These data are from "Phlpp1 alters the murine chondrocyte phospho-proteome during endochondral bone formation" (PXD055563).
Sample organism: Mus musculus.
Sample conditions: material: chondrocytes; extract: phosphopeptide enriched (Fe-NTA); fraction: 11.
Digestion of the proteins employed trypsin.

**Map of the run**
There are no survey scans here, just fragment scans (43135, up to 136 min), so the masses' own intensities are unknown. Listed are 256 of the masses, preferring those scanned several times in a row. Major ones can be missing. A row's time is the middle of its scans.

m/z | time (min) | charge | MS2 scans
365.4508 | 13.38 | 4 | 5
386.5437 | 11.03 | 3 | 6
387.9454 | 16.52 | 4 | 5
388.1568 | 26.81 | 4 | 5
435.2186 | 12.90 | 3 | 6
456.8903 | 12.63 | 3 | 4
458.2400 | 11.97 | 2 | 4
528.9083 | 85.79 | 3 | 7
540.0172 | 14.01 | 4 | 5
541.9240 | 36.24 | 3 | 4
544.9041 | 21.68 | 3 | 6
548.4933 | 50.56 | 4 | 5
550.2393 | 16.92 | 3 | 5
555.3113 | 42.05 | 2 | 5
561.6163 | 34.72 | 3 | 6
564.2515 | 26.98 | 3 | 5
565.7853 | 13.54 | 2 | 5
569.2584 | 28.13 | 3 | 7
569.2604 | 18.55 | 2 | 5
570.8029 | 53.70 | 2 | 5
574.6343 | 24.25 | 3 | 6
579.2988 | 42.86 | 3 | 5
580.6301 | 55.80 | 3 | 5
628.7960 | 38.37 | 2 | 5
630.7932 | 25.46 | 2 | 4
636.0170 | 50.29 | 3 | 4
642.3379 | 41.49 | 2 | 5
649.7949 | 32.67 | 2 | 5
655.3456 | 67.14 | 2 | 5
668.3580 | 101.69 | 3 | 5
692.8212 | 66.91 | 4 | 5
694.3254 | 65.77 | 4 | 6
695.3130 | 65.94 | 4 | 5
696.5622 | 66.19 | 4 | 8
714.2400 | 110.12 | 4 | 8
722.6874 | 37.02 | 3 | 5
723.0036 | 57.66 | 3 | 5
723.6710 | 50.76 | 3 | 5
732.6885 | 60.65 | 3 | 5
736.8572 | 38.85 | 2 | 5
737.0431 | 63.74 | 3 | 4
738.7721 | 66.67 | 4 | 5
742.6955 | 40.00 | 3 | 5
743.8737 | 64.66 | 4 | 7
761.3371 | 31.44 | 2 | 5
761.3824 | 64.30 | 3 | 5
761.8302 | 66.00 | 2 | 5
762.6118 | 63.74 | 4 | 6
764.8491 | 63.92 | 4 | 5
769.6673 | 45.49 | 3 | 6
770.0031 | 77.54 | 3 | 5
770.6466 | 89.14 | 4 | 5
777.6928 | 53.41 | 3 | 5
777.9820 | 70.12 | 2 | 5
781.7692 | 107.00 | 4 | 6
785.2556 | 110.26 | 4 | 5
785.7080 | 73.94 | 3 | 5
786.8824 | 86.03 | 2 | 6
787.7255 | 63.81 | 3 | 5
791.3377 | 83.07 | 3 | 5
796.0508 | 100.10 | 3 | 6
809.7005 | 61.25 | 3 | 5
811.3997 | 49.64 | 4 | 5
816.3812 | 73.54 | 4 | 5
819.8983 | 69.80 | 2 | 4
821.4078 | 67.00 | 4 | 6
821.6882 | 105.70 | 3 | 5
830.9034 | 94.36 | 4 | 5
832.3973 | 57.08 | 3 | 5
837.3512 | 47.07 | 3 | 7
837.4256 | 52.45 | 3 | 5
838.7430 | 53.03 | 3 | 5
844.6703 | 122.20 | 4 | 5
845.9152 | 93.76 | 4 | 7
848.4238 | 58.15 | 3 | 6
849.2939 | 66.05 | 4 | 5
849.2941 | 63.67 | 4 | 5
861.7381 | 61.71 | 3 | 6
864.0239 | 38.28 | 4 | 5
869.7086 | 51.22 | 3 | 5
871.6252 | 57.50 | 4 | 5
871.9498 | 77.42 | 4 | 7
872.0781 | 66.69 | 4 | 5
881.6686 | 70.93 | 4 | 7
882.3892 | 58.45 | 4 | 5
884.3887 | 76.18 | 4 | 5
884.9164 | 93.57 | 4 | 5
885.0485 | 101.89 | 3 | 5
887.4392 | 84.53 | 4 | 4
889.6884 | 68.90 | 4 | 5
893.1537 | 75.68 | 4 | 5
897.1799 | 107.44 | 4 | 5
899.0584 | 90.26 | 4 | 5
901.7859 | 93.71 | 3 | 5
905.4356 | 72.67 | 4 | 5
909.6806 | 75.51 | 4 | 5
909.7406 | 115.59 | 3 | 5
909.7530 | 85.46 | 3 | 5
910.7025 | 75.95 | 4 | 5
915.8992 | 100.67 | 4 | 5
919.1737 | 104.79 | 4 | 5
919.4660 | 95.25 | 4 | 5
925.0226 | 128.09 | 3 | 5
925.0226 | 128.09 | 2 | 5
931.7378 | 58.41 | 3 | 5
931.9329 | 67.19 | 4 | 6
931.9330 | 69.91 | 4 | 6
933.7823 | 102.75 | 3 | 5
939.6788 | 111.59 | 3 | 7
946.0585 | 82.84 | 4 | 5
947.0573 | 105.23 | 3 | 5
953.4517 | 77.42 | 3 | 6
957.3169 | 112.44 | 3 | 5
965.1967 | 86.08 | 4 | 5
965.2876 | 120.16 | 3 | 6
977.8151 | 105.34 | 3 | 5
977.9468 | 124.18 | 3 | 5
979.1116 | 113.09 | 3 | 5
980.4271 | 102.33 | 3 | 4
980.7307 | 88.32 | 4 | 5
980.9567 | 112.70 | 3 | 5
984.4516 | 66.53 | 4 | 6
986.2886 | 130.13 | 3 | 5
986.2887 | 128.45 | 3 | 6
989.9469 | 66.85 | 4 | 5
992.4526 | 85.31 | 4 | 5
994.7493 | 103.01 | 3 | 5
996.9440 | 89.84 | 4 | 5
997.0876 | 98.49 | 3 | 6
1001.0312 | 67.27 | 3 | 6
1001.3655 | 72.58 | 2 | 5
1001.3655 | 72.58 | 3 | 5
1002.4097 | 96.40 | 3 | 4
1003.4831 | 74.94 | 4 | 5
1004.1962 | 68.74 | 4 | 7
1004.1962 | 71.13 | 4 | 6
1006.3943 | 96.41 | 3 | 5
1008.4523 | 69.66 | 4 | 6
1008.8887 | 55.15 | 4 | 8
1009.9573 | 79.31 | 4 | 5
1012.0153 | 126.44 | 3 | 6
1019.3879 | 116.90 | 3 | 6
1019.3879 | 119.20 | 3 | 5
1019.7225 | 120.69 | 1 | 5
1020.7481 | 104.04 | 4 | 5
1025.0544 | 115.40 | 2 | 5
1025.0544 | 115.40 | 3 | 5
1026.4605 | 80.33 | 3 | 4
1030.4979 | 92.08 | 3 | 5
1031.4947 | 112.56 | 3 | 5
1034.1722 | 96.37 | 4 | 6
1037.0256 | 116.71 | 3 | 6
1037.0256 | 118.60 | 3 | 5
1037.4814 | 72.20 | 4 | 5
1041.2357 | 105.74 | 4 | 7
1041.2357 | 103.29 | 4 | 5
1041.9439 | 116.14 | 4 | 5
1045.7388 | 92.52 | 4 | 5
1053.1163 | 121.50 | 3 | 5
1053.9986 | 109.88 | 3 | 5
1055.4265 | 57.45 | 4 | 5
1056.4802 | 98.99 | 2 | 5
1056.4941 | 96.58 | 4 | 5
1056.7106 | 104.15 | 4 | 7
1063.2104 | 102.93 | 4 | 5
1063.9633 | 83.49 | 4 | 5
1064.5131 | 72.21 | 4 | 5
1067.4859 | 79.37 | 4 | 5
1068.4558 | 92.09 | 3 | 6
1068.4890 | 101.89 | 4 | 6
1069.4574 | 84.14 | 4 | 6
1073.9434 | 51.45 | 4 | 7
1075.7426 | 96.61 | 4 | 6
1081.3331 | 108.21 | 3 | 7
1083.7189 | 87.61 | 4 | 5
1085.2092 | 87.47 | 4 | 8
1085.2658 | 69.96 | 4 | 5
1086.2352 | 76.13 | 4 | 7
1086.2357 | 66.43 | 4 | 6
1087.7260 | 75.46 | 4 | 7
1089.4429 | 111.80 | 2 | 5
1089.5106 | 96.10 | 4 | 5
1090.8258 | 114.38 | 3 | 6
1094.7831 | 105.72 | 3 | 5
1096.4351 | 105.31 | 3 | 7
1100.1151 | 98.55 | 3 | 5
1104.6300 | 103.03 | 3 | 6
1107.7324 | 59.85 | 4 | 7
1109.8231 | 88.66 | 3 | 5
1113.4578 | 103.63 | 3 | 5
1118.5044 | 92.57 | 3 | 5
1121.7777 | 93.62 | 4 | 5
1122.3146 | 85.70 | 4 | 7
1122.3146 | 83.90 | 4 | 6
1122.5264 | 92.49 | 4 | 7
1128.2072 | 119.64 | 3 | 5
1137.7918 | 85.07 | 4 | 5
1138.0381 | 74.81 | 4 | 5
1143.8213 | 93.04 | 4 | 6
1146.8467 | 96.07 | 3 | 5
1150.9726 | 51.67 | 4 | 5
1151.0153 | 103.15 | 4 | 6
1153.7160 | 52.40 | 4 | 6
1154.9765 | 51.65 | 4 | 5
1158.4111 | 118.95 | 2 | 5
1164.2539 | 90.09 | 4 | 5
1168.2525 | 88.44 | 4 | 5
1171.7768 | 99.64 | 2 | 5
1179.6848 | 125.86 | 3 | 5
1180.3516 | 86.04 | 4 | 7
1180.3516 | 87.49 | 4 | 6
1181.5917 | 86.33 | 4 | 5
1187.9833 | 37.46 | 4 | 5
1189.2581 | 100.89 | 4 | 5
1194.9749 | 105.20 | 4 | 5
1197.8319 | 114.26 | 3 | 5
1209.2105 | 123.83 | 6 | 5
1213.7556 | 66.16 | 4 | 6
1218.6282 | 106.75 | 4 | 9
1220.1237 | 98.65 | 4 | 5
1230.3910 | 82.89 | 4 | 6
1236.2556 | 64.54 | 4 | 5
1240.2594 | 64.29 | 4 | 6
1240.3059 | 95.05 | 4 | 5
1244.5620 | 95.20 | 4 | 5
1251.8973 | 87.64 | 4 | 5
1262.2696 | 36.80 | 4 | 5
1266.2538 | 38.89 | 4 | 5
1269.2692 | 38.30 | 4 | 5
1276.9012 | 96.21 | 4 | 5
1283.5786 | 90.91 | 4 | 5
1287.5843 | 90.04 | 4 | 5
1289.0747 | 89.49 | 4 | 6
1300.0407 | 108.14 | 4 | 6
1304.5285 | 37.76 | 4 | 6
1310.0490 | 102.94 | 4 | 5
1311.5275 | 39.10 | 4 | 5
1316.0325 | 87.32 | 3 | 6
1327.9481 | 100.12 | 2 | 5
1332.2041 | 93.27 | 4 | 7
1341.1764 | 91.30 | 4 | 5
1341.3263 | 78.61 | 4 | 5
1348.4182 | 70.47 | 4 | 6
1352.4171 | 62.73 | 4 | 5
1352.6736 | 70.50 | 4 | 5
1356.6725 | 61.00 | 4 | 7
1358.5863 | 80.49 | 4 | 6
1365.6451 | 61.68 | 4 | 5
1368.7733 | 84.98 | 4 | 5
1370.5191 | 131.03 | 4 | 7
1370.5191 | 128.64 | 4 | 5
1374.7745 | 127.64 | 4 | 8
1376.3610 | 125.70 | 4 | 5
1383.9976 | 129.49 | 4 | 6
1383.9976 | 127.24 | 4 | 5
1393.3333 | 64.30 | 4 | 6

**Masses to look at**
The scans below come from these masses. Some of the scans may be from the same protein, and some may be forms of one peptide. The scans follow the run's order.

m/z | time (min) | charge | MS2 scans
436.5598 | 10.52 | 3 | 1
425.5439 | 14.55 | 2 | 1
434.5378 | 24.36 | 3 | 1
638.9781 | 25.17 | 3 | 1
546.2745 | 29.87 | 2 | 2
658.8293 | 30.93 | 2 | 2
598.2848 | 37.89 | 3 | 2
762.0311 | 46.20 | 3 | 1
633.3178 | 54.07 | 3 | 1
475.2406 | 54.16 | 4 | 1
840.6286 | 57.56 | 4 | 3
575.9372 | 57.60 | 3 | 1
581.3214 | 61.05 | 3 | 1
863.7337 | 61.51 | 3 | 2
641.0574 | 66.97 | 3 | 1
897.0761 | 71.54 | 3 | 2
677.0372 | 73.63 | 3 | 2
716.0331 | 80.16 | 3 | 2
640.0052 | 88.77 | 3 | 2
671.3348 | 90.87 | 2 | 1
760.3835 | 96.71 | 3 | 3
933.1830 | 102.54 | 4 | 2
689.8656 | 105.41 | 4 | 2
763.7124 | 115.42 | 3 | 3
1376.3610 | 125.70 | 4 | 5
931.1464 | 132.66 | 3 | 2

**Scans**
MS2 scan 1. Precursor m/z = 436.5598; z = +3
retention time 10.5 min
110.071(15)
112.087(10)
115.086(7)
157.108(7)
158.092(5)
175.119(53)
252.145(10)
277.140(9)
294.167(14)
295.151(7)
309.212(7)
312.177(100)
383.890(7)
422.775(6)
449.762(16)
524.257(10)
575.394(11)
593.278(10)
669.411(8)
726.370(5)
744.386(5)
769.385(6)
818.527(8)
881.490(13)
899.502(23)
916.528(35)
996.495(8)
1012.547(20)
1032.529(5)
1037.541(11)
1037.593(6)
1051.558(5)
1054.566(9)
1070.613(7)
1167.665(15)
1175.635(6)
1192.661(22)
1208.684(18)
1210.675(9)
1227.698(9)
Peak assignments: y2 at 312.18 | y1 at 175.12 | b5-H3PO4^2+ at 449.76 | imm(H) at 110.07 | y2-H2O at 294.17 | imm(R-NH3) at 112.09 | y4 at 524.26 | y5-H3PO4 at 593.28 | b5 at 996.50 | y2-NH3 at 295.15 | b2^2+ at 309.21 | y1-H2O at 157.11 | y1-NH3 at 158.09
Putative peptide: (+304.21)-RRS(+79.97)PDHR (99%)
Protein: Splicing factor U2AF 26 kDa subunit (U2af1l4, Q8BGJ9)

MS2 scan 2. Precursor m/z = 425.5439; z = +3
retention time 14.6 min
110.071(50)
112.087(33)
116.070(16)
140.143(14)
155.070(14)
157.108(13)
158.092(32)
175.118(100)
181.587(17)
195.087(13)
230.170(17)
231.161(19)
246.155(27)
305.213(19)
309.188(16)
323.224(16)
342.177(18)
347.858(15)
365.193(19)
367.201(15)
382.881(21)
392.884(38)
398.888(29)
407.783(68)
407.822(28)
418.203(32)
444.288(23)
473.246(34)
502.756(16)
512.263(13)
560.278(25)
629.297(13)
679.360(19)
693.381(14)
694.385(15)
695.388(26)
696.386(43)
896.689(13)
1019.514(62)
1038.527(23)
Peak assignments: y1 at 175.12 | p-H3PO4^3+ at 392.88 | y5 at 473.25 | imm(R-NH3) at 112.09 | y1-NH3 at 158.09 | y6 at 560.28 | tag ion at 305.21 | b1^2+ at 231.16 | y3-NH3 at 342.18 | b3-H3PO4^2+ at 309.19 | y1-H2O at 157.11 | y7-H3PO4 at 629.30
Putative peptide: (+304.21)-RSS(+79.97)SGGPSR (65%); (+304.21)-RS(+79.97)SSGGPSR (15%)
The site of the modification is ambiguous.
Protein: Smoothelin (Smtn, A0AAQ4VMU7), if the peptide is right

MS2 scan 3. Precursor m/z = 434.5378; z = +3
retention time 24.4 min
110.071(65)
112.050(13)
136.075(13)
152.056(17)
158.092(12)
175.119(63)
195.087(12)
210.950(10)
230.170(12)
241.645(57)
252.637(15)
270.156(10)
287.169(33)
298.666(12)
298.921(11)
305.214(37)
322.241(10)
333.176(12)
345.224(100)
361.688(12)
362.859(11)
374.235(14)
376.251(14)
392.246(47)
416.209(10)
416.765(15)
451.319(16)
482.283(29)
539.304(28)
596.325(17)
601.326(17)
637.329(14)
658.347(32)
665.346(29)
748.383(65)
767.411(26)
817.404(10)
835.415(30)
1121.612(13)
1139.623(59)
Peak assignments: y3 at 345.22 | imm(H) at 110.07 | y1 at 175.12 | y4^2+ at 241.65 | b1 at 392.25 | tag ion at 305.21 | y7-H3PO4 at 665.35 | y4 at 482.28 | y5 at 539.30 | y6 at 596.33 | y6^2+ at 298.67 | GH internal at 195.09 | y1-NH3 at 158.09 | y7-H3PO4^2+ at 333.18 | y5^2+ at 270.16
Putative peptide: (+304.21)-SM(+15.99)S(+79.97)GGHGLR (99%)
Protein: Tuberin (Tsc2, Q61037)

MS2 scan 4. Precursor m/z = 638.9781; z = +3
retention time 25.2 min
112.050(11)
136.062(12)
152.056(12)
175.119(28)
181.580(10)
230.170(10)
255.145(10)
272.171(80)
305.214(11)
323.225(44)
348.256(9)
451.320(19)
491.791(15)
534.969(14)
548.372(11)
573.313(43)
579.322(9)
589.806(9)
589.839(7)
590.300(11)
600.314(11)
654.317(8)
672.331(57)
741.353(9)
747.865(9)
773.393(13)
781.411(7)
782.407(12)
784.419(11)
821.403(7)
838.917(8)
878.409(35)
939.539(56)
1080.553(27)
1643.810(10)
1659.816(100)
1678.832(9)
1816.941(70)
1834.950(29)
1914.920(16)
Peak assignments: none made
Putative peptide: unidentified

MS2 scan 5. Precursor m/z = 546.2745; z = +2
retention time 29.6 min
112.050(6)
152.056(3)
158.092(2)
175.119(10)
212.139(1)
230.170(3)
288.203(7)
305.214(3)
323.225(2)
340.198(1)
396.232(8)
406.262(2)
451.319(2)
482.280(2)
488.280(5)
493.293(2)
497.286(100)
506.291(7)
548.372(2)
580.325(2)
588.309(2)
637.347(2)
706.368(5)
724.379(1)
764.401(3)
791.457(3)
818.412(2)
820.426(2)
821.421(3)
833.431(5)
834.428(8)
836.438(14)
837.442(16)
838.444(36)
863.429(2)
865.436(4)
Peak assignments: p-H3PO4^2+ at 497.29 | y1 at 175.12 | y2 at 288.20 | b5-H3PO4 at 706.37 | tag ion at 305.21 | b3 at 580.33 | b1 at 406.26 | y6-H3PO4 at 588.31 | y1-NH3 at 158.09 | b4 at 637.35 | b2 at 493.29
Putative peptide: (+304.21)-TSSGS(+79.97)IR (85%)
Protein: Protein FAM98A (Fam98a, Q3TJZ6)

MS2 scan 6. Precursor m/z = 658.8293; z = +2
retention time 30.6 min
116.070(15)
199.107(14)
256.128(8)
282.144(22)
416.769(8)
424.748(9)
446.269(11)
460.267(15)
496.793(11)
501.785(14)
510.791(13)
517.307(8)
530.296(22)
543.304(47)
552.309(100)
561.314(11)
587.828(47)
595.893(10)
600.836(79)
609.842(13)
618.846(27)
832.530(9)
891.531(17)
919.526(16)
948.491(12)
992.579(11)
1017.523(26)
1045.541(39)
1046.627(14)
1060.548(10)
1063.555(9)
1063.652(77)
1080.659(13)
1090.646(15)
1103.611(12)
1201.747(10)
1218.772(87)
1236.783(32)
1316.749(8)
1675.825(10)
Peak assignments: b8-H3PO4^2+ at 552.31 | a6 at 891.53 | b6 at 919.53 | b6^2+ at 460.27 | y1 at 116.07 | b7-H2O^2+ at 501.79 | y2-H3PO4 at 199.11 | b7^2+ at 510.79 | p-H3PO4^2+ at 609.84 | b8-H3PO4 at 1103.61 | b5^2+ at 424.75
Putative peptide: (+304.21)-RTNATATT(+79.97)P (90%); (+304.21)-RTNATAT(+79.97)TP (10%)
The site of the modification is ambiguous.
Protein: Protein Abitram (Abitram, Q80ZQ9)

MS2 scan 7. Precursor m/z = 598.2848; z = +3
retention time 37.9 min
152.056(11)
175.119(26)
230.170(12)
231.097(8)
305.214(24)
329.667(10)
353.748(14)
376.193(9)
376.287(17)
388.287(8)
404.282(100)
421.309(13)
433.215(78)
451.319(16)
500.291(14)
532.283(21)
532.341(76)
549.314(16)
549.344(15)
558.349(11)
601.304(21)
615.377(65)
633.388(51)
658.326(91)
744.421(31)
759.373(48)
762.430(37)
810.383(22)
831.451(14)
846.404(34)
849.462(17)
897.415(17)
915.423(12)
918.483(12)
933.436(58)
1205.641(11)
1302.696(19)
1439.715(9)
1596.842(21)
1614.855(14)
Peak assignments: b1 at 404.28 | y7-H3PO4 at 658.33 | y4 at 433.22 | b2 at 532.34 | b3-H2O at 615.38 | y10-H3PO4 at 933.44 | b3 at 633.39 | y8-H3PO4 at 759.37 | b4 at 762.43 | y9-H3PO4 at 846.40 | b4-H2O at 744.42 | y1 at 175.12 | tag ion at 305.21 | y5 at 532.28 | y6-H3PO4 at 601.30 | b5 at 849.46 | a1 at 376.29 | b5-H2O at 831.45 | b6-H2O at 918.48 | y7-H3PO4^2+ at 329.67 | y3 at 376.19 | TE internal at 231.10
Putative peptide: (+304.21)-VQTESSTGS(+79.97)VGSNR (99%)
Protein: Protein pelota homolog (Pelo, Q80X73)

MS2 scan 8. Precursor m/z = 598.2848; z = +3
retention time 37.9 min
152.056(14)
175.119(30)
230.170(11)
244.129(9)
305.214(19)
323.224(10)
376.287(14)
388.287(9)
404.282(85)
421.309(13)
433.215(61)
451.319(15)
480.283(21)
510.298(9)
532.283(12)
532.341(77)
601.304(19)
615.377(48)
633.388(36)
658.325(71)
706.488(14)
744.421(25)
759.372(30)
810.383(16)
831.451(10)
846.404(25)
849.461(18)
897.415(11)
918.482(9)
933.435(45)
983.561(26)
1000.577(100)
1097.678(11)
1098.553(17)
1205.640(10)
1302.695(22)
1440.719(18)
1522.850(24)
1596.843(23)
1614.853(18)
The same precursor as scan 7 and at about the same time. Shared peaks include scan 7's b1, b2, b3, b5, y1, y4 and y5.
Peak assignments: b1 at 404.28 | b2 at 532.34 | y7-H3PO4 at 658.33 | y4 at 433.22 | b3-H2O at 615.38 | y10-H3PO4 at 933.44 | b3 at 633.39 | y1 at 175.12 | y8-H3PO4 at 759.37 | y9-H3PO4 at 846.40 | b4-H2O at 744.42 | tag ion at 305.21 | y6-H3PO4 at 601.30 | b5 at 849.46 | a1 at 376.29 | y5 at 532.28 | b5-H2O at 831.45 | b6-H2O at 918.48 | VGS internal at 244.13
Putative peptide: (+304.21)-VQTESSTGS(+79.97)VGSNR (99%)
Protein: Protein pelota homolog (Pelo, Q80X73)

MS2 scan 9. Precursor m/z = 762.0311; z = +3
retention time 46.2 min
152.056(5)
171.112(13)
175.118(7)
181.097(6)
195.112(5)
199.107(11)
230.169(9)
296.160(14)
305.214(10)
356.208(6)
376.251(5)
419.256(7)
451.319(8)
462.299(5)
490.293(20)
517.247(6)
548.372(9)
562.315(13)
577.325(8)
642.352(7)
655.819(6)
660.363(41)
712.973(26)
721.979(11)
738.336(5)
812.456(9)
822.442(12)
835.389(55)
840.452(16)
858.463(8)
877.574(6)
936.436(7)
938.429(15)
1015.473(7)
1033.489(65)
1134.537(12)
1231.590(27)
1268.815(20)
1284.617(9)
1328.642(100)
Peak assignments: y13 at 1328.64 | y10 at 1033.49 | y8 at 835.39 | b5-H3PO4 at 660.36 | y12 at 1231.59 | b3 at 490.29 | b7-H2O at 938.43 | PTP internal at 296.16 | PT-CO internal at 171.11 | y11 at 1134.54 | PT internal at 199.11 | tag ion at 305.21 | b4 at 577.33 | b7-H3PO4 at 858.46 | y1 at 175.12 | b2 at 419.26 | y9 at 936.44 | y10-H2O at 1015.47 | y10^2+ at 517.25 | y13-H2O^2+ at 655.82 | PT-H2O internal at 181.10 | a3 at 462.30 | PP internal at 195.11 | y7 at 738.34
Putative peptide: (+304.21)-GGAST(+79.97)PTPPTPTPSSNSTSR (95%)
Protein: Nucleolar protein 4-like (Nol4l, Q6DIB4)

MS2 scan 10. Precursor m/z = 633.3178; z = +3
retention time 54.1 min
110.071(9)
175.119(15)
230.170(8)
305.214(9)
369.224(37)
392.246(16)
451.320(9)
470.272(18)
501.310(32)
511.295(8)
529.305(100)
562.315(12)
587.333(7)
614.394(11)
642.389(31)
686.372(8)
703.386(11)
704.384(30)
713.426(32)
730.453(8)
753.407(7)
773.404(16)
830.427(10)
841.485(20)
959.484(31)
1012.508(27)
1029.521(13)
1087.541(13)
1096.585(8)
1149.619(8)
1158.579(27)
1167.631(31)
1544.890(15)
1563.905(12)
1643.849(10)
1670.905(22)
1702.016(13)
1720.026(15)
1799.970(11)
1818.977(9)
Peak assignments: b2 at 529.31 | y3 at 369.22 | b4 at 713.43 | a2 at 501.31 | b3 at 642.39 | y8-H3PO4 at 959.48 | y6 at 704.38 | y10-H3PO4 at 1158.58 | b5 at 841.49 | y4 at 470.27 | y7-H3PO4 at 773.40 | b1 at 392.25 | y1 at 175.12 | y9-H3PO4 at 1087.54 | a3 at 614.39 | imm(H) at 110.07 | tag ion at 305.21 | b2-H2O at 511.30 | b7-H3PO4 at 1096.59 | y6-H2O at 686.37
Putative peptide: (+304.21)-SHIAQWS(+79.97)PHTPPR (99%)
Protein: Interleukin-6 receptor subunit beta (Il6st, Q00560)

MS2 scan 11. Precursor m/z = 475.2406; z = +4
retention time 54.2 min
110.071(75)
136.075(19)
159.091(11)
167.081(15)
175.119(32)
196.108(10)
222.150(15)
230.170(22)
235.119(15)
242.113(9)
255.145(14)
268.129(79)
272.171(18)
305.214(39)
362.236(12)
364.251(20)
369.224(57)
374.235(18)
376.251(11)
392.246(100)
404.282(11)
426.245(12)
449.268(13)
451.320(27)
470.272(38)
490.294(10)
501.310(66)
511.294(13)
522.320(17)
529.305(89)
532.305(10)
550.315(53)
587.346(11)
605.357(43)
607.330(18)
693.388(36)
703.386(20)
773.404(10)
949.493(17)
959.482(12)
The same neutral mass as scan 10, at another charge and at about the same time. The peaks in common include scan 10's b1, b2, y1, y3 and y4.
Peak assignments: b1 at 392.25 | b2 at 529.31 | imm(H) at 110.07 | a2 at 501.31 | y3 at 369.22 | tag ion at 305.21 | y4 at 470.27 | y1 at 175.12 | a1 at 364.25 | y5 at 607.33 | y2 at 272.17 | PH internal at 235.12 | y2-NH3 at 255.15 | b2-H2O at 511.29 | y8-H3PO4 at 959.48 | imm(W) at 159.09 | y7-H3PO4 at 773.40
Putative peptide: (+304.21)-SHIAQWS(+79.97)PHTPPR (99%)
Protein: Interleukin-6 receptor subunit beta (Il6st, Q00560)

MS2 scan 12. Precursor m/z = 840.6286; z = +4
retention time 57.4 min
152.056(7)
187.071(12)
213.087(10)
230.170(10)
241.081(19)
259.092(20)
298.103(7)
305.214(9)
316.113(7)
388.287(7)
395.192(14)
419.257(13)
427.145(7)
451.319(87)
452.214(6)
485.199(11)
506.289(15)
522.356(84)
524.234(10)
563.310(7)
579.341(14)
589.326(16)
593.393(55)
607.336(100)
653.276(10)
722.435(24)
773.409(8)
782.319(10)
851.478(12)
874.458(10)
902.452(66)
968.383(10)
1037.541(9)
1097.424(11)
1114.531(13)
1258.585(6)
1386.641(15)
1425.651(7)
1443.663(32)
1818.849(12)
Peak assignments: b3 at 607.34 | y1 at 451.32 | y2 at 522.36 | b6-H3PO4 at 902.45 | y3 at 593.39 | b12-H3PO4 at 1443.66 | y4 at 722.44 | EE internal at 259.09 | EE-H2O internal at 241.08 | b3-H2O at 589.33 | b11-H3PO4 at 1386.64 | b2 at 506.29 | PPAE internal at 395.19 | a3 at 579.34 | b8-H3PO4 at 1114.53 | b1 at 419.26 | EG internal at 187.07 | y14 at 1818.85 | y5 at 851.48 | PDSGQ internal at 485.20 | PPAEEE internal at 653.28 | PD internal at 213.09 | PPAEE internal at 524.23 | tag ion at 305.21 | y7 at 1037.54 | b5-H3PO4 at 773.41 | EEG internal at 316.11 | EEG-H2O internal at 298.10 | b10-H3PO4 at 1258.59
Putative peptide: (+304.21)-NSTPS(+79.97)EPDSGQGPPAEEEEGEEEAAK(+304.21) (95%)
Protein: Hepatoma-derived growth factor (Hdgf, P51859)

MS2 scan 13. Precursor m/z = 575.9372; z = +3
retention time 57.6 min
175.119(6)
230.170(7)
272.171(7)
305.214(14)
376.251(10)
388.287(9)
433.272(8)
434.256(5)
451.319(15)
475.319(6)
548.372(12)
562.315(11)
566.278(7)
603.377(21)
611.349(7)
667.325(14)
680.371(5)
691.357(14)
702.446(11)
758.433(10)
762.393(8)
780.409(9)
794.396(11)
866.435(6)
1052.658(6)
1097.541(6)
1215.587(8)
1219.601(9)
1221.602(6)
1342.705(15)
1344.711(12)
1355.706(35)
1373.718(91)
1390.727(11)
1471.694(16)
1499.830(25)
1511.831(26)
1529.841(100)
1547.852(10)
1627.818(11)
Peak assignments: b4 at 691.36 | tag ion at 305.21 | b3 at 562.32 | b1 at 376.25 | b5 at 762.39 | b2 at 433.27 | y2 at 272.17 | y5 at 611.35 | y1 at 175.12 | y8-H3PO4 at 866.44 | y6-H3PO4 at 680.37
Putative peptide: (+304.21)-AGEEAADS(+79.97)PELPR (90%)
Protein: Ferredoxin-2, mitochondrial (Fdx2, Q9CPW2)

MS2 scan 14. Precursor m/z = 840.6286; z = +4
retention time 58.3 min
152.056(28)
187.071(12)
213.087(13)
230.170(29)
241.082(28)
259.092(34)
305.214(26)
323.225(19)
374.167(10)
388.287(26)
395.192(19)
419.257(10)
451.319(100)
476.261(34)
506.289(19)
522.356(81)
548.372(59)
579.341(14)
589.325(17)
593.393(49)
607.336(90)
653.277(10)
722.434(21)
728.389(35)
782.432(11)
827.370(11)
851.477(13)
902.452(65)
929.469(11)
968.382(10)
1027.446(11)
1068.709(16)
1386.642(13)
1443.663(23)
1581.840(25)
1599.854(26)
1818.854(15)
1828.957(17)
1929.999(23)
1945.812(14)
The same precursor as scan 12. Recurring here: scan 12's b2, b3, y1, y2, y3, y4, y5 and y14.
Peak assignments: y1 at 451.32 | b3 at 607.34 | y2 at 522.36 | b6-H3PO4 at 902.45 | y3 at 593.39 | EE internal at 259.09 | EE-H2O internal at 241.08 | tag ion at 305.21 | b12-H3PO4 at 1443.66 | y4 at 722.43 | PPAE internal at 395.19 | b2 at 506.29 | b3-H2O at 589.33 | y14 at 1818.85 | a3 at 579.34 | PD internal at 213.09 | y5 at 851.48 | b11-H3PO4 at 1386.64 | EG internal at 187.07 | b1 at 419.26 | PPAEEE internal at 653.28
Putative peptide: (+304.21)-NSTPS(+79.97)EPDSGQGPPAEEEEGEEEAAK(+304.21) (80%); (+304.21)-NSTPSEPDS(+79.97)GQGPPAEEEEGEEEAAK(+304.21) (5%)
The site of the modification is ambiguous.
Protein: Hepatoma-derived growth factor (Hdgf, P51859)

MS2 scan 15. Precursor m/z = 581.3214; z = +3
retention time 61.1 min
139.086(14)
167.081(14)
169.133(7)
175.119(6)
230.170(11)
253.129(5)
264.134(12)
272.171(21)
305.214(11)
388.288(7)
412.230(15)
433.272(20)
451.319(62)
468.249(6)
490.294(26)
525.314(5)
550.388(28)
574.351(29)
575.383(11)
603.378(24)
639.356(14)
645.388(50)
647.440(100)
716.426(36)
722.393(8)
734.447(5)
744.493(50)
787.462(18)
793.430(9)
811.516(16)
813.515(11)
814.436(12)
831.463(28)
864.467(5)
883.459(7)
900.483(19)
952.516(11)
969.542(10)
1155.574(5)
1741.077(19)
Peak assignments: y3 at 647.44 | y1 at 451.32 | y4 at 744.49 | y2 at 550.39 | b5 at 831.46 | b2 at 490.29 | b3 at 603.38 | b1 at 433.27 | b6-H3PO4 at 900.48 | b5-NH3 at 814.44 | tag ion at 305.21 | a3 at 575.38 | y5-H3PO4 at 813.52
Putative peptide: (+304.21)-QGLNNS(+79.97)PPVK(+304.21) (99%)
Protein: Tuberin (Tsc2, Q61037)

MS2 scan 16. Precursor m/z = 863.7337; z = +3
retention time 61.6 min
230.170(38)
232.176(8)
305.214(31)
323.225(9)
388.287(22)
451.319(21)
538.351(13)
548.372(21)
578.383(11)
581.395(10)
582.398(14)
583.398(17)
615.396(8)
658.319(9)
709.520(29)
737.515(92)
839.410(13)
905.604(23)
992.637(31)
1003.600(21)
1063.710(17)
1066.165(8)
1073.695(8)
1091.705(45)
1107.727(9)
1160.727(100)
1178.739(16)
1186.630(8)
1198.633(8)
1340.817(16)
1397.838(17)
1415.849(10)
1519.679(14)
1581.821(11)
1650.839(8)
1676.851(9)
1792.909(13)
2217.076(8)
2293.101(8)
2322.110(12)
Peak assignments: none made
Putative peptide: unassigned

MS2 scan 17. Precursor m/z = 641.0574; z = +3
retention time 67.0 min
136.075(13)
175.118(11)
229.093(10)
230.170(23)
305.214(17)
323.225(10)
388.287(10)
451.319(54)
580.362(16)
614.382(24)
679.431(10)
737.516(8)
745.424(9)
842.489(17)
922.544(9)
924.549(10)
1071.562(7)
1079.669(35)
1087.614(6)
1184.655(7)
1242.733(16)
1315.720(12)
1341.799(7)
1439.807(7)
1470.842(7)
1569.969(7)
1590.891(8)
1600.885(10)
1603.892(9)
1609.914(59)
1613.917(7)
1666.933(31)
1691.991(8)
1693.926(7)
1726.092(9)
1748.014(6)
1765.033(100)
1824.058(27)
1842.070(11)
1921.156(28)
Peak assignments: y1 at 451.32 | b4 at 1079.67 | p at 1921.16 | y4 at 842.49 | tag ion at 305.21 | y2 at 580.36 | b5 at 1242.73 | imm(Y) at 136.08 | y3 at 679.43 | b1 at 737.52 | b6 at 1341.80 | y7 at 1184.66 | b7 at 1470.84 | y6 at 1071.56
Putative peptide: (+304.21)-K(+304.21)INDYVEK(+304.21) (99%)
Protein: Alpha-1-antiproteinase (SERPINA1, P34955, Bos taurus), a common contaminant

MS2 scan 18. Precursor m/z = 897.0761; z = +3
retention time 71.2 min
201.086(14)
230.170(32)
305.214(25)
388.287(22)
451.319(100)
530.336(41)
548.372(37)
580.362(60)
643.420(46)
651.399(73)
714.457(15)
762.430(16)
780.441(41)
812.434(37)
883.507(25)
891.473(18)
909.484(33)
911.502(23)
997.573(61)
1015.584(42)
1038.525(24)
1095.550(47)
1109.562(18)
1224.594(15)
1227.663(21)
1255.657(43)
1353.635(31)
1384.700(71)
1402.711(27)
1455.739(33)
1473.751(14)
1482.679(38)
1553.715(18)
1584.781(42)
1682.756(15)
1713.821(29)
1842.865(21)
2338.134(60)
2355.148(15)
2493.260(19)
Peak assignments: y1 at 451.32 | y3 at 651.40 | y2 at 580.36 | b7-H3PO4 at 1095.55 | b3-H3PO4 at 643.42 | y4 at 780.44 | b2-H3PO4 at 530.34 | b10-H3PO4 at 1482.68 | b4 at 812.43 | y5 at 909.48 | b9-H3PO4 at 1353.64 | a5 at 883.51 | tag ion at 305.21 | y6 at 1038.53 | b5 at 911.50 | b11-H3PO4 at 1553.72 | y5-H2O at 891.47 | y7 at 1109.56 | y4-H2O at 762.43 | b12-H3PO4 at 1682.76 | b8-H3PO4 at 1224.59 | b4-H3PO4 at 714.46 | EA internal at 201.09
Putative peptide: (+304.21)-RS(+79.97)LAVS(+79.97)DEEEAEEEAEK(+304.21) (99%)
Protein: ATPase MORC2A (Morc2a, Q69ZX6)

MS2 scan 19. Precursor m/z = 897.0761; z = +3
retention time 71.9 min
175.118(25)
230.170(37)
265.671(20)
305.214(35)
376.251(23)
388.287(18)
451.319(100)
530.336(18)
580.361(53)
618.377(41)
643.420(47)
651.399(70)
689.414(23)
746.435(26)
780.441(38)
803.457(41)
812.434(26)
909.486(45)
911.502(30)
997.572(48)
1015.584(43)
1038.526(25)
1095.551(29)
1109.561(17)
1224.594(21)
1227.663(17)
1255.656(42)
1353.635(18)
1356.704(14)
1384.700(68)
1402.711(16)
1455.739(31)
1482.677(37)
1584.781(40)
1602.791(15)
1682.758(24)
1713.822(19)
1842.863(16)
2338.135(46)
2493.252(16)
Same precursor as scan 18. Shared peaks include that scan's b5, y1, y2, y3, y4, y5, y6 and y7.
Peak assignments: y1 at 451.32 | y3 at 651.40 | y2 at 580.36 | b3-H3PO4 at 643.42 | y5 at 909.49 | y4 at 780.44 | b10-H3PO4 at 1482.68 | tag ion at 305.21 | b5 at 911.50 | b7-H3PO4 at 1095.55 | b4 at 812.43 | y6 at 1038.53 | b12-H3PO4 at 1682.76 | b8-H3PO4 at 1224.59 | b2-H3PO4^2+ at 265.67 | b2-H3PO4 at 530.34 | b9-H3PO4 at 1353.64 | y7 at 1109.56
Putative peptide: (+304.21)-RS(+79.97)LAVS(+79.97)DEEEAEEEAEK(+304.21) (99%)
Protein: ATPase MORC2A (Morc2a, Q69ZX6)

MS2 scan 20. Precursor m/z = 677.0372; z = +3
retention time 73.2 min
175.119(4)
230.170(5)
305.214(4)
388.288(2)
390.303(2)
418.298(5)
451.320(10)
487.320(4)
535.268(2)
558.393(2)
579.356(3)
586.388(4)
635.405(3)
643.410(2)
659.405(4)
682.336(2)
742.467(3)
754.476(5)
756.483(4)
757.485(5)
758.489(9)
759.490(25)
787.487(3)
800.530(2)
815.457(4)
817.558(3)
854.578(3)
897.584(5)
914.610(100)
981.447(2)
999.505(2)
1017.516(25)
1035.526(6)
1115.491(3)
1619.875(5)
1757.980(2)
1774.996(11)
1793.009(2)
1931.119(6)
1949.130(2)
Peak assignments: y5 at 914.61 | b8-H3PO4 at 1017.52 | b1 at 418.30 | y5-NH3 at 897.58 | tag ion at 305.21 | b6-H3PO4 at 815.46 | b2-H3PO4 at 487.32 | b3-H3PO4 at 586.39 | y1 at 175.12 | y4 at 817.56 | b8 at 1115.49 | y4-NH3 at 800.53 | a1 at 390.30 | b4-H3PO4 at 643.41
Putative peptide: (+304.21)-LS(+79.97)VGGDSDPPLK(+304.21)R (99%)
Protein: Zinc finger CCCH domain-containing protein 11A (Zc3h11a, Q6NZF1)

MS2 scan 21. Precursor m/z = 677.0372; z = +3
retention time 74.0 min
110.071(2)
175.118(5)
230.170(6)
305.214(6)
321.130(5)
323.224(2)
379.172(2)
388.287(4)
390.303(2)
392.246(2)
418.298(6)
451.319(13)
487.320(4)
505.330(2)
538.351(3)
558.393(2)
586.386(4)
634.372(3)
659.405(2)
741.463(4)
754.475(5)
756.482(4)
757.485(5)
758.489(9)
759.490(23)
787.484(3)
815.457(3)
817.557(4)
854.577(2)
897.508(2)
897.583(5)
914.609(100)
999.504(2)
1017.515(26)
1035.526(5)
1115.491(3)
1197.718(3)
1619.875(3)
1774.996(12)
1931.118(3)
The same precursor as scan 20. Shared peaks include that scan's b1, b8, y1, y4 and y5.
Peak assignments: y5 at 914.61 | b8-H3PO4 at 1017.52 | tag ion at 305.21 | b1 at 418.30 | y1 at 175.12 | y5-NH3 at 897.58 | y4 at 817.56 | b2-H3PO4 at 487.32 | b3-H3PO4 at 586.39 | b6-H3PO4 at 815.46 | b8 at 1115.49 | a1 at 390.30
Putative peptide: (+304.21)-LS(+79.97)VGGDSDPPLK(+304.21)R (75%); (+304.21)-LSVGGDS(+79.97)DPPLK(+304.21)R (25%)
The site of the modification is ambiguous.
Protein: Zinc finger CCCH domain-containing protein 11A (Zc3h11a, Q6NZF1)

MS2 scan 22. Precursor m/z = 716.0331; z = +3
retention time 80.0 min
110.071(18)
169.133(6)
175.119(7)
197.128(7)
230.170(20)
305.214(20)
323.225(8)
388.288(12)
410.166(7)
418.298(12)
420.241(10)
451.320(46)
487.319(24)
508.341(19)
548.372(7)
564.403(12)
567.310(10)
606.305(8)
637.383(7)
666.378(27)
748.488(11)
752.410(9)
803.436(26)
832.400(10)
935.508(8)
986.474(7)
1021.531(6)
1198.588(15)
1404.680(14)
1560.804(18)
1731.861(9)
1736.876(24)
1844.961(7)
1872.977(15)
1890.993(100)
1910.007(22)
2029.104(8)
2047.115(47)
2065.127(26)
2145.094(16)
Peak assignments: y1 at 451.32 | b3 at 666.38 | b4 at 803.44 | tag ion at 305.21 | y2 at 508.34 | imm(H) at 110.07 | b1 at 420.24 | b2 at 567.31 | y6 at 935.51
Putative peptide: (+304.21)-DFVHLGAS(+79.97)PDTNGK(+304.21) (98%)
Protein: Interferon regulatory factor 3 (Irf3, P70671)

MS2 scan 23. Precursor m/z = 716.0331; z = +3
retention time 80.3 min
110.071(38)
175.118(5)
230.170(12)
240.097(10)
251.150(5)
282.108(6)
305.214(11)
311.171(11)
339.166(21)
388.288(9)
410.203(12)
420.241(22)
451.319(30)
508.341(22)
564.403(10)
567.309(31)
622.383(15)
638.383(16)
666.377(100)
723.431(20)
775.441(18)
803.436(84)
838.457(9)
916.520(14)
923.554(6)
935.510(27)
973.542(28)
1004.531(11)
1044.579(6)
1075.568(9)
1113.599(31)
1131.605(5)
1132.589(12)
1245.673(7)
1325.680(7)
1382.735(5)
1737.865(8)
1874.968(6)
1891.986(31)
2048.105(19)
Same precursor as scan 22 and at about the same time. Shared peaks include scan 22's b1, b2, b3, b4, y1, y2 and y6.
Peak assignments: b3 at 666.38 | b4 at 803.44 | imm(H) at 110.07 | b2 at 567.31 | b8-H3PO4 at 1113.60 | y1 at 451.32 | b6 at 973.54 | y6 at 935.51 | b1 at 420.24 | y2 at 508.34 | y4 at 723.43 | a4 at 775.44 | a3 at 638.38 | y3 at 622.38 | b5 at 916.52 | y9-H3PO4 at 1132.59 | tag ion at 305.21 | y7-H3PO4 at 1004.53 | y5 at 838.46 | y8-H3PO4 at 1075.57 | b10-H3PO4 at 1325.68 | y10-H3PO4 at 1245.67 | b7 at 1044.58 | y11-H3PO4 at 1382.74 | HL internal at 251.15
Putative peptide: (+304.21)-DFVHLGAS(+79.97)PDTNGK(+304.21) (99%)
Protein: Interferon regulatory factor 3 (Irf3, P70671)

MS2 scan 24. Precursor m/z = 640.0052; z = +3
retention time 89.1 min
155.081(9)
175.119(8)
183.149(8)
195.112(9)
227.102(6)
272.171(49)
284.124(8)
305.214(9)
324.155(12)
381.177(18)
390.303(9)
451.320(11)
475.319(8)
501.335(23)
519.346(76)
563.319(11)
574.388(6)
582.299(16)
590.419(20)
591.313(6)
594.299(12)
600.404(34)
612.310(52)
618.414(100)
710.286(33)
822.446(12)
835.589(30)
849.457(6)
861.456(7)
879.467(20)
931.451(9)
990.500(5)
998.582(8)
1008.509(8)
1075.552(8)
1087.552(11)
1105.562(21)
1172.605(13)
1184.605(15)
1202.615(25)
Peak assignments: b3 at 618.41 | b2 at 519.35 | y6-H3PO4 at 612.31 | y2 at 272.17 | b3-H2O at 600.40 | y6 at 710.29 | y12-H3PO4 at 1202.62 | b2-H2O at 501.34 | y11-H3PO4 at 1105.56 | a3 at 590.42 | y9-H3PO4 at 879.47 | PPEG internal at 381.18 | PPE internal at 324.16 | y8-H3PO4 at 822.45 | PP internal at 195.11 | a1 at 390.30 | tag ion at 305.21 | GP internal at 155.08 | b7 at 998.58 | PEG internal at 284.12 | y1 at 175.12 | y10-H3PO4 at 1008.51 | PPEGPL internal at 591.31 | PE internal at 227.10
Putative peptide: (+304.21)-ITVPPEGPLPSSS(+79.97)PR (85%); (+304.21)-ITVPPEGPLPSS(+79.97)SPR (10%); (+304.21)-ITVPPEGPLPS(+79.97)SSPR (5%)
The site of the modification is ambiguous.
Protein: Tuberin (Tsc2, Q61037)

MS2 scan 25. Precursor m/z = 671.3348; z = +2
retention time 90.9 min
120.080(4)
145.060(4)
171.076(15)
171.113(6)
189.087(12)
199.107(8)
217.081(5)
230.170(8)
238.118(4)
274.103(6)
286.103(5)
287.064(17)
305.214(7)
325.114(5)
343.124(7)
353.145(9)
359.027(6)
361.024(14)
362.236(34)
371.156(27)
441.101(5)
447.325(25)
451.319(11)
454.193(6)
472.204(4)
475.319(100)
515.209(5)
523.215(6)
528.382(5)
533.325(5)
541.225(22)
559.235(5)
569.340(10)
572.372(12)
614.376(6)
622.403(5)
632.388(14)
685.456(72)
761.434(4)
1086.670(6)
Peak assignments: b2 at 475.32 | b4 at 685.46 | b1 at 362.24 | PTGD internal at 371.16 | a2 at 447.33 | y2 at 287.06 | b3 at 572.37 | y2-H3PO4 at 189.09 | PT internal at 199.11 | tag ion at 305.21 | PT-CO internal at 171.11 | TGD internal at 274.10 | y6-H3PO4 at 559.24 | y4-H2O at 441.10
Putative peptide: (+304.21)-GIPLPTGDT(+79.97)S (55%); (+304.21)-GIPLPTGDTS(+79.97) (45%)
The site of the modification is ambiguous.
Protein: Eukaryotic translation initiation factor 3 subunit G (Eif3g, Q9Z1D1)

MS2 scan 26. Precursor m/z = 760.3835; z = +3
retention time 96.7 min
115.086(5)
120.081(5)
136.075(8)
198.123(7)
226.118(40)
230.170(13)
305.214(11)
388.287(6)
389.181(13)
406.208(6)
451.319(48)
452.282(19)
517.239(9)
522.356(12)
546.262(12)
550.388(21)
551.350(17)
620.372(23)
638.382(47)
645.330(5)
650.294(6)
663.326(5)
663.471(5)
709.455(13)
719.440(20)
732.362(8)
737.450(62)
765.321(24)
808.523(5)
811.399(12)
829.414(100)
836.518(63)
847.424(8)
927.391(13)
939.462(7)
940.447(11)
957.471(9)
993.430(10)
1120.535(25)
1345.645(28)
Peak assignments: y9-H3PO4 at 829.41 | b5 at 836.52 | b4 at 737.45 | b3 at 638.38 | PQ internal at 226.12 | y13-H3PO4 at 1345.65 | y11-H3PO4 at 1120.54 | b3-H2O at 620.37 | b4-H2O at 719.44 | b1 at 452.28 | b2 at 551.35 | PQY internal at 389.18 | y9 at 927.39 | a4 at 709.46 | y6-H3PO4 at 546.26 | tag ion at 305.21 | PQYQ internal at 517.24 | y10-H3PO4 at 957.47 | imm(Y) at 136.08 | y8-H3PO4 at 732.36 | PQ-CO internal at 198.12 | y7-H3PO4 at 645.33 | a5 at 808.52 | imm(F) at 120.08
Putative peptide: (+304.21)-FVSVVPQYQPSVS(+79.97)SAGSR (40%); (+304.21)-FVSVVPQYQPSVSS(+79.97)AGSR (35%); (+304.21)-FVSVVPQYQPSVSSAGS(+79.97)R (20%)
The site of the modification is ambiguous.
Protein: Raftlin (Rftn1, Q6A0D4)

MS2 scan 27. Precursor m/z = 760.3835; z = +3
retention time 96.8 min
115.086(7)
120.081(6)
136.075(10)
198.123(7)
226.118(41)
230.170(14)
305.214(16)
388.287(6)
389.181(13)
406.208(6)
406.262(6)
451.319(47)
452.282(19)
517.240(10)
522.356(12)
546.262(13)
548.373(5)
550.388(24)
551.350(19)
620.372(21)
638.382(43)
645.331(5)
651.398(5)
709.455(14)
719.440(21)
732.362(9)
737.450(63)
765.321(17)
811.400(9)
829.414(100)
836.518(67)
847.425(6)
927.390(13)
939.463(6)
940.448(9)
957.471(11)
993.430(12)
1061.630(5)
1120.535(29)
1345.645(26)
Peak assignments: y9-H3PO4 at 829.41 | b5 at 836.52 | b4 at 737.45 | b3 at 638.38 | PQ internal at 226.12 | y11-H3PO4 at 1120.54 | y13-H3PO4 at 1345.65 | b4-H2O at 719.44 | b3-H2O at 620.37 | b2 at 551.35 | b1 at 452.28 | tag ion at 305.21 | a4 at 709.46 | PQY internal at 389.18 | y9 at 927.39 | y6-H3PO4 at 546.26 | y10-H3PO4 at 957.47 | PQYQ internal at 517.24 | imm(Y) at 136.08 | y8-H3PO4 at 732.36 | PQ-CO internal at 198.12 | imm(F) at 120.08 | y7-H3PO4 at 645.33 | b7 at 1061.63
Putative peptide: (+304.21)-FVSVVPQYQPSVSS(+79.97)AGSR (35%); (+304.21)-FVSVVPQYQPSVS(+79.97)SAGSR (35%); (+304.21)-FVSVVPQYQPSVSSAGS(+79.97)R (25%)
The site of the modification is ambiguous.
Protein: Raftlin (Rftn1, Q6A0D4)

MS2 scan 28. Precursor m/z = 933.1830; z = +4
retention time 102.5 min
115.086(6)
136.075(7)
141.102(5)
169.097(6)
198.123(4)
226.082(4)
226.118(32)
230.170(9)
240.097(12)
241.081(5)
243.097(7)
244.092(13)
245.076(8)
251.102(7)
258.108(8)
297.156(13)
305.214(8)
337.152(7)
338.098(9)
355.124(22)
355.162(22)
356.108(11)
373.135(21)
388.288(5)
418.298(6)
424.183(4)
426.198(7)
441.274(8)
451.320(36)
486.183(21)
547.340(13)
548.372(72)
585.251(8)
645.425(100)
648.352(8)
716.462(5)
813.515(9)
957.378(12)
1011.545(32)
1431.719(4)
Peak assignments: y3 at 645.43 | y2 at 548.37 | y1 at 451.32 | PQ internal at 226.12 | EQD-H2O internal at 355.12 | EPQ internal at 355.16 | b4 at 486.18 | EQD internal at 373.14 | QD internal at 244.09 | PQA internal at 297.16 | b8 at 957.38 | EQ-H2O internal at 240.10 | y5 at 813.52 | tag ion at 305.21 | EQ internal at 258.11 | b5 at 585.25 | DE internal at 245.08 | imm(Y) at 136.08 | EPQA internal at 426.20 | EPQ-H2O internal at 337.15 | b2 at 243.10 | AP internal at 169.10 | y4 at 716.46 | AP-CO internal at 141.10 | PQ-CO internal at 198.12
Putative peptide: (+42.01)-AEQDVENELLDYDEDEEPQAPQESTPAPPK(+304.21) (90%)
Protein: ATP-dependent RNA helicase DDX39A (Ddx39a, Q8VDW0)

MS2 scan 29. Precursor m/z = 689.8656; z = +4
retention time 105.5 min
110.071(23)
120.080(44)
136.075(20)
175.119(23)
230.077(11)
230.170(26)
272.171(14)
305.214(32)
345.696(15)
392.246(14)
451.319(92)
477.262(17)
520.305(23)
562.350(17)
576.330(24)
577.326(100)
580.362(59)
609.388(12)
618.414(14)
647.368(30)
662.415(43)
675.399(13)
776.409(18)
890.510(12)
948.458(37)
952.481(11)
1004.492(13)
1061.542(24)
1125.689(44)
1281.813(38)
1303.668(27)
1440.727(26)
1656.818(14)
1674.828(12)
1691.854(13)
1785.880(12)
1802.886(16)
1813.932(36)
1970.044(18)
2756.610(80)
Peak assignments: y1 at 451.32 | y2 at 580.36 | imm(F) at 120.08 | b7 at 948.46 | tag ion at 305.21 | b4 at 647.37 | b10 at 1303.67 | b11 at 1440.73 | b8 at 1061.54 | b3 at 576.33 | imm(H) at 110.07 | b5 at 776.41 | b2 at 477.26 | y2-H2O at 562.35 | b14 at 1802.89 | b13-H2O at 1656.82 | b13 at 1674.83
Putative peptide: (+304.21)-GDVAEGDLIEHFSQFGAVEK(+304.21) (99%)
Protein: Heterogeneous nuclear ribonucleoprotein A0 (Hnrnpa0, Q9CX86)

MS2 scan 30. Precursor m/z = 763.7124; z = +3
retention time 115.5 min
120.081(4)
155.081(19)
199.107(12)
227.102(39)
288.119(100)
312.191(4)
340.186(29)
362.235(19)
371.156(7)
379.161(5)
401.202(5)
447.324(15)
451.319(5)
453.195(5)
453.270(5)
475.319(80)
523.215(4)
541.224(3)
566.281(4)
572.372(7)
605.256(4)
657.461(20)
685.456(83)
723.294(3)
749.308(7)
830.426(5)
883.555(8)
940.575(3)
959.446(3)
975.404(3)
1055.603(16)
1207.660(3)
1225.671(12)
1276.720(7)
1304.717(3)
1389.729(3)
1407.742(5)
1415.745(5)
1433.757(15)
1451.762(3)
Peak assignments: y3 at 288.12 | b4 at 685.46 | b2 at 475.32 | PE internal at 227.10 | PEL internal at 340.19 | a4 at 657.46 | PG internal at 155.08 | b1 at 362.24 | b8 at 1055.60 | a2 at 447.32 | PT internal at 199.11 | b10-H3PO4 at 1225.67 | b6 at 883.56 | PTGD internal at 371.16 | b3 at 572.37 | PELL internal at 453.27 | y4 at 401.20 | PEPE internal at 453.20 | LPT internal at 312.19 | PEPEL internal at 566.28 | b7 at 940.58 | b12-H3PO4 at 1451.76
Putative peptide: (+304.21)-GIPLPTGDTS(+79.97)PEPELLPGD (90%); (+304.21)-GIPLPTGDT(+79.97)SPEPELLPGD (10%)
The site of the modification is ambiguous.
Protein: Eukaryotic translation initiation factor 3 subunit G (Eif3g, Q9Z1D1)

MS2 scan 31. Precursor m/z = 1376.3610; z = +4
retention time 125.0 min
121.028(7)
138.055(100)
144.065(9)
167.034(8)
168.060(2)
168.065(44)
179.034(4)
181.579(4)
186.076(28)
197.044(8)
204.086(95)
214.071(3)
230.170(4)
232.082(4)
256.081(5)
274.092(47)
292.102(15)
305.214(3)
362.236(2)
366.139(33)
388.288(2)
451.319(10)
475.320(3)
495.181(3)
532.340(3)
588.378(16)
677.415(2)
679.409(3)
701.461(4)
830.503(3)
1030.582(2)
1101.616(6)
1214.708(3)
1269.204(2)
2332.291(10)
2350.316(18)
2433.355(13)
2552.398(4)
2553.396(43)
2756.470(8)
Peak assignments: oxonium HexNAc fragment at 138.06 | oxonium HexNAc at 204.09 | oxonium NeuAc-H2O at 274.09 | oxonium HexNAc-2H2O at 168.07 | Y1 at 2553.40 | oxonium HexHexNAc at 366.14 | oxonium HexNAc-H2O at 186.08 | Y0 at 2350.32 | y2 at 588.38 | oxonium NeuAc at 292.10 | y1 at 451.32 | oxonium HexNAc fragment at 144.07 | Y2 at 2756.47 | y7 at 1101.62 | y3 at 701.46 | y4 at 830.50 | y8 at 1214.71 | b2 at 475.32 | b4 at 679.41 | tag ion at 305.21 | b3 at 532.34 | b1 at 362.24 | y6 at 1030.58
Putative peptide: (+304.21)-GLGFN(+3152.10)LTELAEAEIHK(+304.21) (90%)
Protein: Alpha-1-antiproteinase (SERPINA1, P34955, Bos taurus), a common contaminant

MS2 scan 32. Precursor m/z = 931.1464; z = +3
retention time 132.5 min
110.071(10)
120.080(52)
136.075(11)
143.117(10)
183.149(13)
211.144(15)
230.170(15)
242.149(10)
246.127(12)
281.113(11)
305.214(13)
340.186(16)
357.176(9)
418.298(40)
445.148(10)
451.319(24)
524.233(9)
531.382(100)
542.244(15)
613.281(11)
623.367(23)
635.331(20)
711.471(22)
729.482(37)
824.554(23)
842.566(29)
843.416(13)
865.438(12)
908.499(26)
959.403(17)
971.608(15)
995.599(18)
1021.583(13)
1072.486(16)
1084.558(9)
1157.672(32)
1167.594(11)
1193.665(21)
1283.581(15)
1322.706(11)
Peak assignments: y6 at 908.50 | y1 at 451.32 | y3 at 623.37 | b4-H3PO4 at 635.33 | b6 at 959.40 | b7 at 1072.49 | b9-H2O at 1283.58 | y7 at 1021.58 | tag ion at 305.21
Putative peptide: (+304.21)-SSSS(+79.97)PELQTLQDILGDLGDK(+304.21) (60%); (+304.21)-SSS(+79.97)SPELQTLQDILGDLGDK(+304.21) (15%); (+304.21)-SS(+79.97)SSPELQTLQDILGDLGDK(+304.21) (10%)
The site of the modification is ambiguous.
Protein: Tuberin (Tsc2, Q61037)

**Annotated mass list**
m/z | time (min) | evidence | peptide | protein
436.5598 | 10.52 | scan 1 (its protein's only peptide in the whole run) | (+304.21)-RRS(+79.97)PDHR | U2af1l4 (rests on one peptide)
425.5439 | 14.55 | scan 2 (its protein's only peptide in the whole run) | (+304.21)-RSS(+79.97)SGGPSR (uncertain) | Smtn, if the peptide is right (rests on one peptide)
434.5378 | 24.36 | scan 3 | (+304.21)-SM(+15.99)S(+79.97)GGHGLR | Tsc2
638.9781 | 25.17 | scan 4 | no label | -
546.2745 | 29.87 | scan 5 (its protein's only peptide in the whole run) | (+304.21)-TSSGS(+79.97)IR | Fam98a (rests on one peptide)
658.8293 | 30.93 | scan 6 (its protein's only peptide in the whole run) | (+304.21)-RTNATATT(+79.97)P (site uncertain) | Abitram (rests on one peptide)
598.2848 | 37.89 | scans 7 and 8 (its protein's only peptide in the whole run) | (+304.21)-VQTESSTGS(+79.97)VGSNR | Pelo (rests on one peptide)
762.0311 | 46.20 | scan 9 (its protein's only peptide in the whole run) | (+304.21)-GGAST(+79.97)PTPPTPTPSSNSTSR | Nol4l (rests on one peptide)
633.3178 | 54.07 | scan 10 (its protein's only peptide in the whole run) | (+304.21)-SHIAQWS(+79.97)PHTPPR | Il6st (rests on one peptide)
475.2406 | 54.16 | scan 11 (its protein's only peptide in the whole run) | (+304.21)-SHIAQWS(+79.97)PHTPPR | Il6st (rests on one peptide)
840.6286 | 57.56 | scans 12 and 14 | (+304.21)-NSTPS(+79.97)EPDSGQGPPAEEEEGEEEAAK(+304.21) | Hdgf
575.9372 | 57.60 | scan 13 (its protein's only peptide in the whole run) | (+304.21)-AGEEAADS(+79.97)PELPR | Fdx2 (rests on one peptide)
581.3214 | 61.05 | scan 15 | (+304.21)-QGLNNS(+79.97)PPVK(+304.21) | Tsc2
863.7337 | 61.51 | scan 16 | no label | -
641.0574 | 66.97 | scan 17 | (+304.21)-K(+304.21)INDYVEK(+304.21) | SERPINA1 of Bos taurus, a contaminant
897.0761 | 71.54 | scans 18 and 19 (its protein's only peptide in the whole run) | (+304.21)-RS(+79.97)LAVS(+79.97)DEEEAEEEAEK(+304.21) | Morc2a (rests on one peptide)
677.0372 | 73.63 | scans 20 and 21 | (+304.21)-LS(+79.97)VGGDSDPPLK(+304.21)R | Zc3h11a
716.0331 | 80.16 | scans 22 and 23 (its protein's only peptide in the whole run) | (+304.21)-DFVHLGAS(+79.97)PDTNGK(+304.21) | Irf3 (rests on one peptide)
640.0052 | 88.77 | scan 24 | (+304.21)-ITVPPEGPLPSSS(+79.97)PR (site uncertain) | Tsc2
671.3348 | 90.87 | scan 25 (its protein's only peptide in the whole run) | (+304.21)-GIPLPTGDT(+79.97)S (site uncertain) | Eif3g (rests on one peptide)
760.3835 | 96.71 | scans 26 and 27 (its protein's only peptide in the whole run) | (+304.21)-FVSVVPQYQPSVS(+79.97)SAGSR (site uncertain) | Rftn1 (rests on one peptide)
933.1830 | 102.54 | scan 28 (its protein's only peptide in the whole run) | (+42.01)-AEQDVENELLDYDEDEEPQAPQESTPAPPK(+304.21) | Ddx39a (rests on one peptide)
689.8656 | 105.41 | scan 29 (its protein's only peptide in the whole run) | (+304.21)-GDVAEGDLIEHFSQFGAVEK(+304.21) | Hnrnpa0 (rests on one peptide)
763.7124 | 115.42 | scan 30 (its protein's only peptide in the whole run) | (+304.21)-GIPLPTGDTS(+79.97)PEPELLPGD (site uncertain) | Eif3g (rests on one peptide)
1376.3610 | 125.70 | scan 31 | (+304.21)-GLGFN(+3152.10)LTELAEAEIHK(+304.21) | SERPINA1 of Bos taurus, a contaminant
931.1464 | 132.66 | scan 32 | (+304.21)-SSSS(+79.97)PELQTLQDILGDLGDK(+304.21) (site uncertain) | Tsc2

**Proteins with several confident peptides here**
- Scans 3, 15, 24 and 32: 4 peptides of Tuberin (Tsc2, Q61037). These scans cover residues 955-964, 1130-1138, 1386-1405 and 1440-1454 of its 1814 residues.
- Scans 17 and 31: 2 peptides of Alpha-1-antiproteinase (SERPINA1, P34955, Bos taurus), a common contaminant. These scans cover residues 101-116 and 178-185 of its 416 residues.
- Scans 25 and 30: 2 peptides of Eukaryotic translation initiation factor 3 subunit G (Eif3g, Q9Z1D1). These scans cover residues 33-51 of its 320 residues.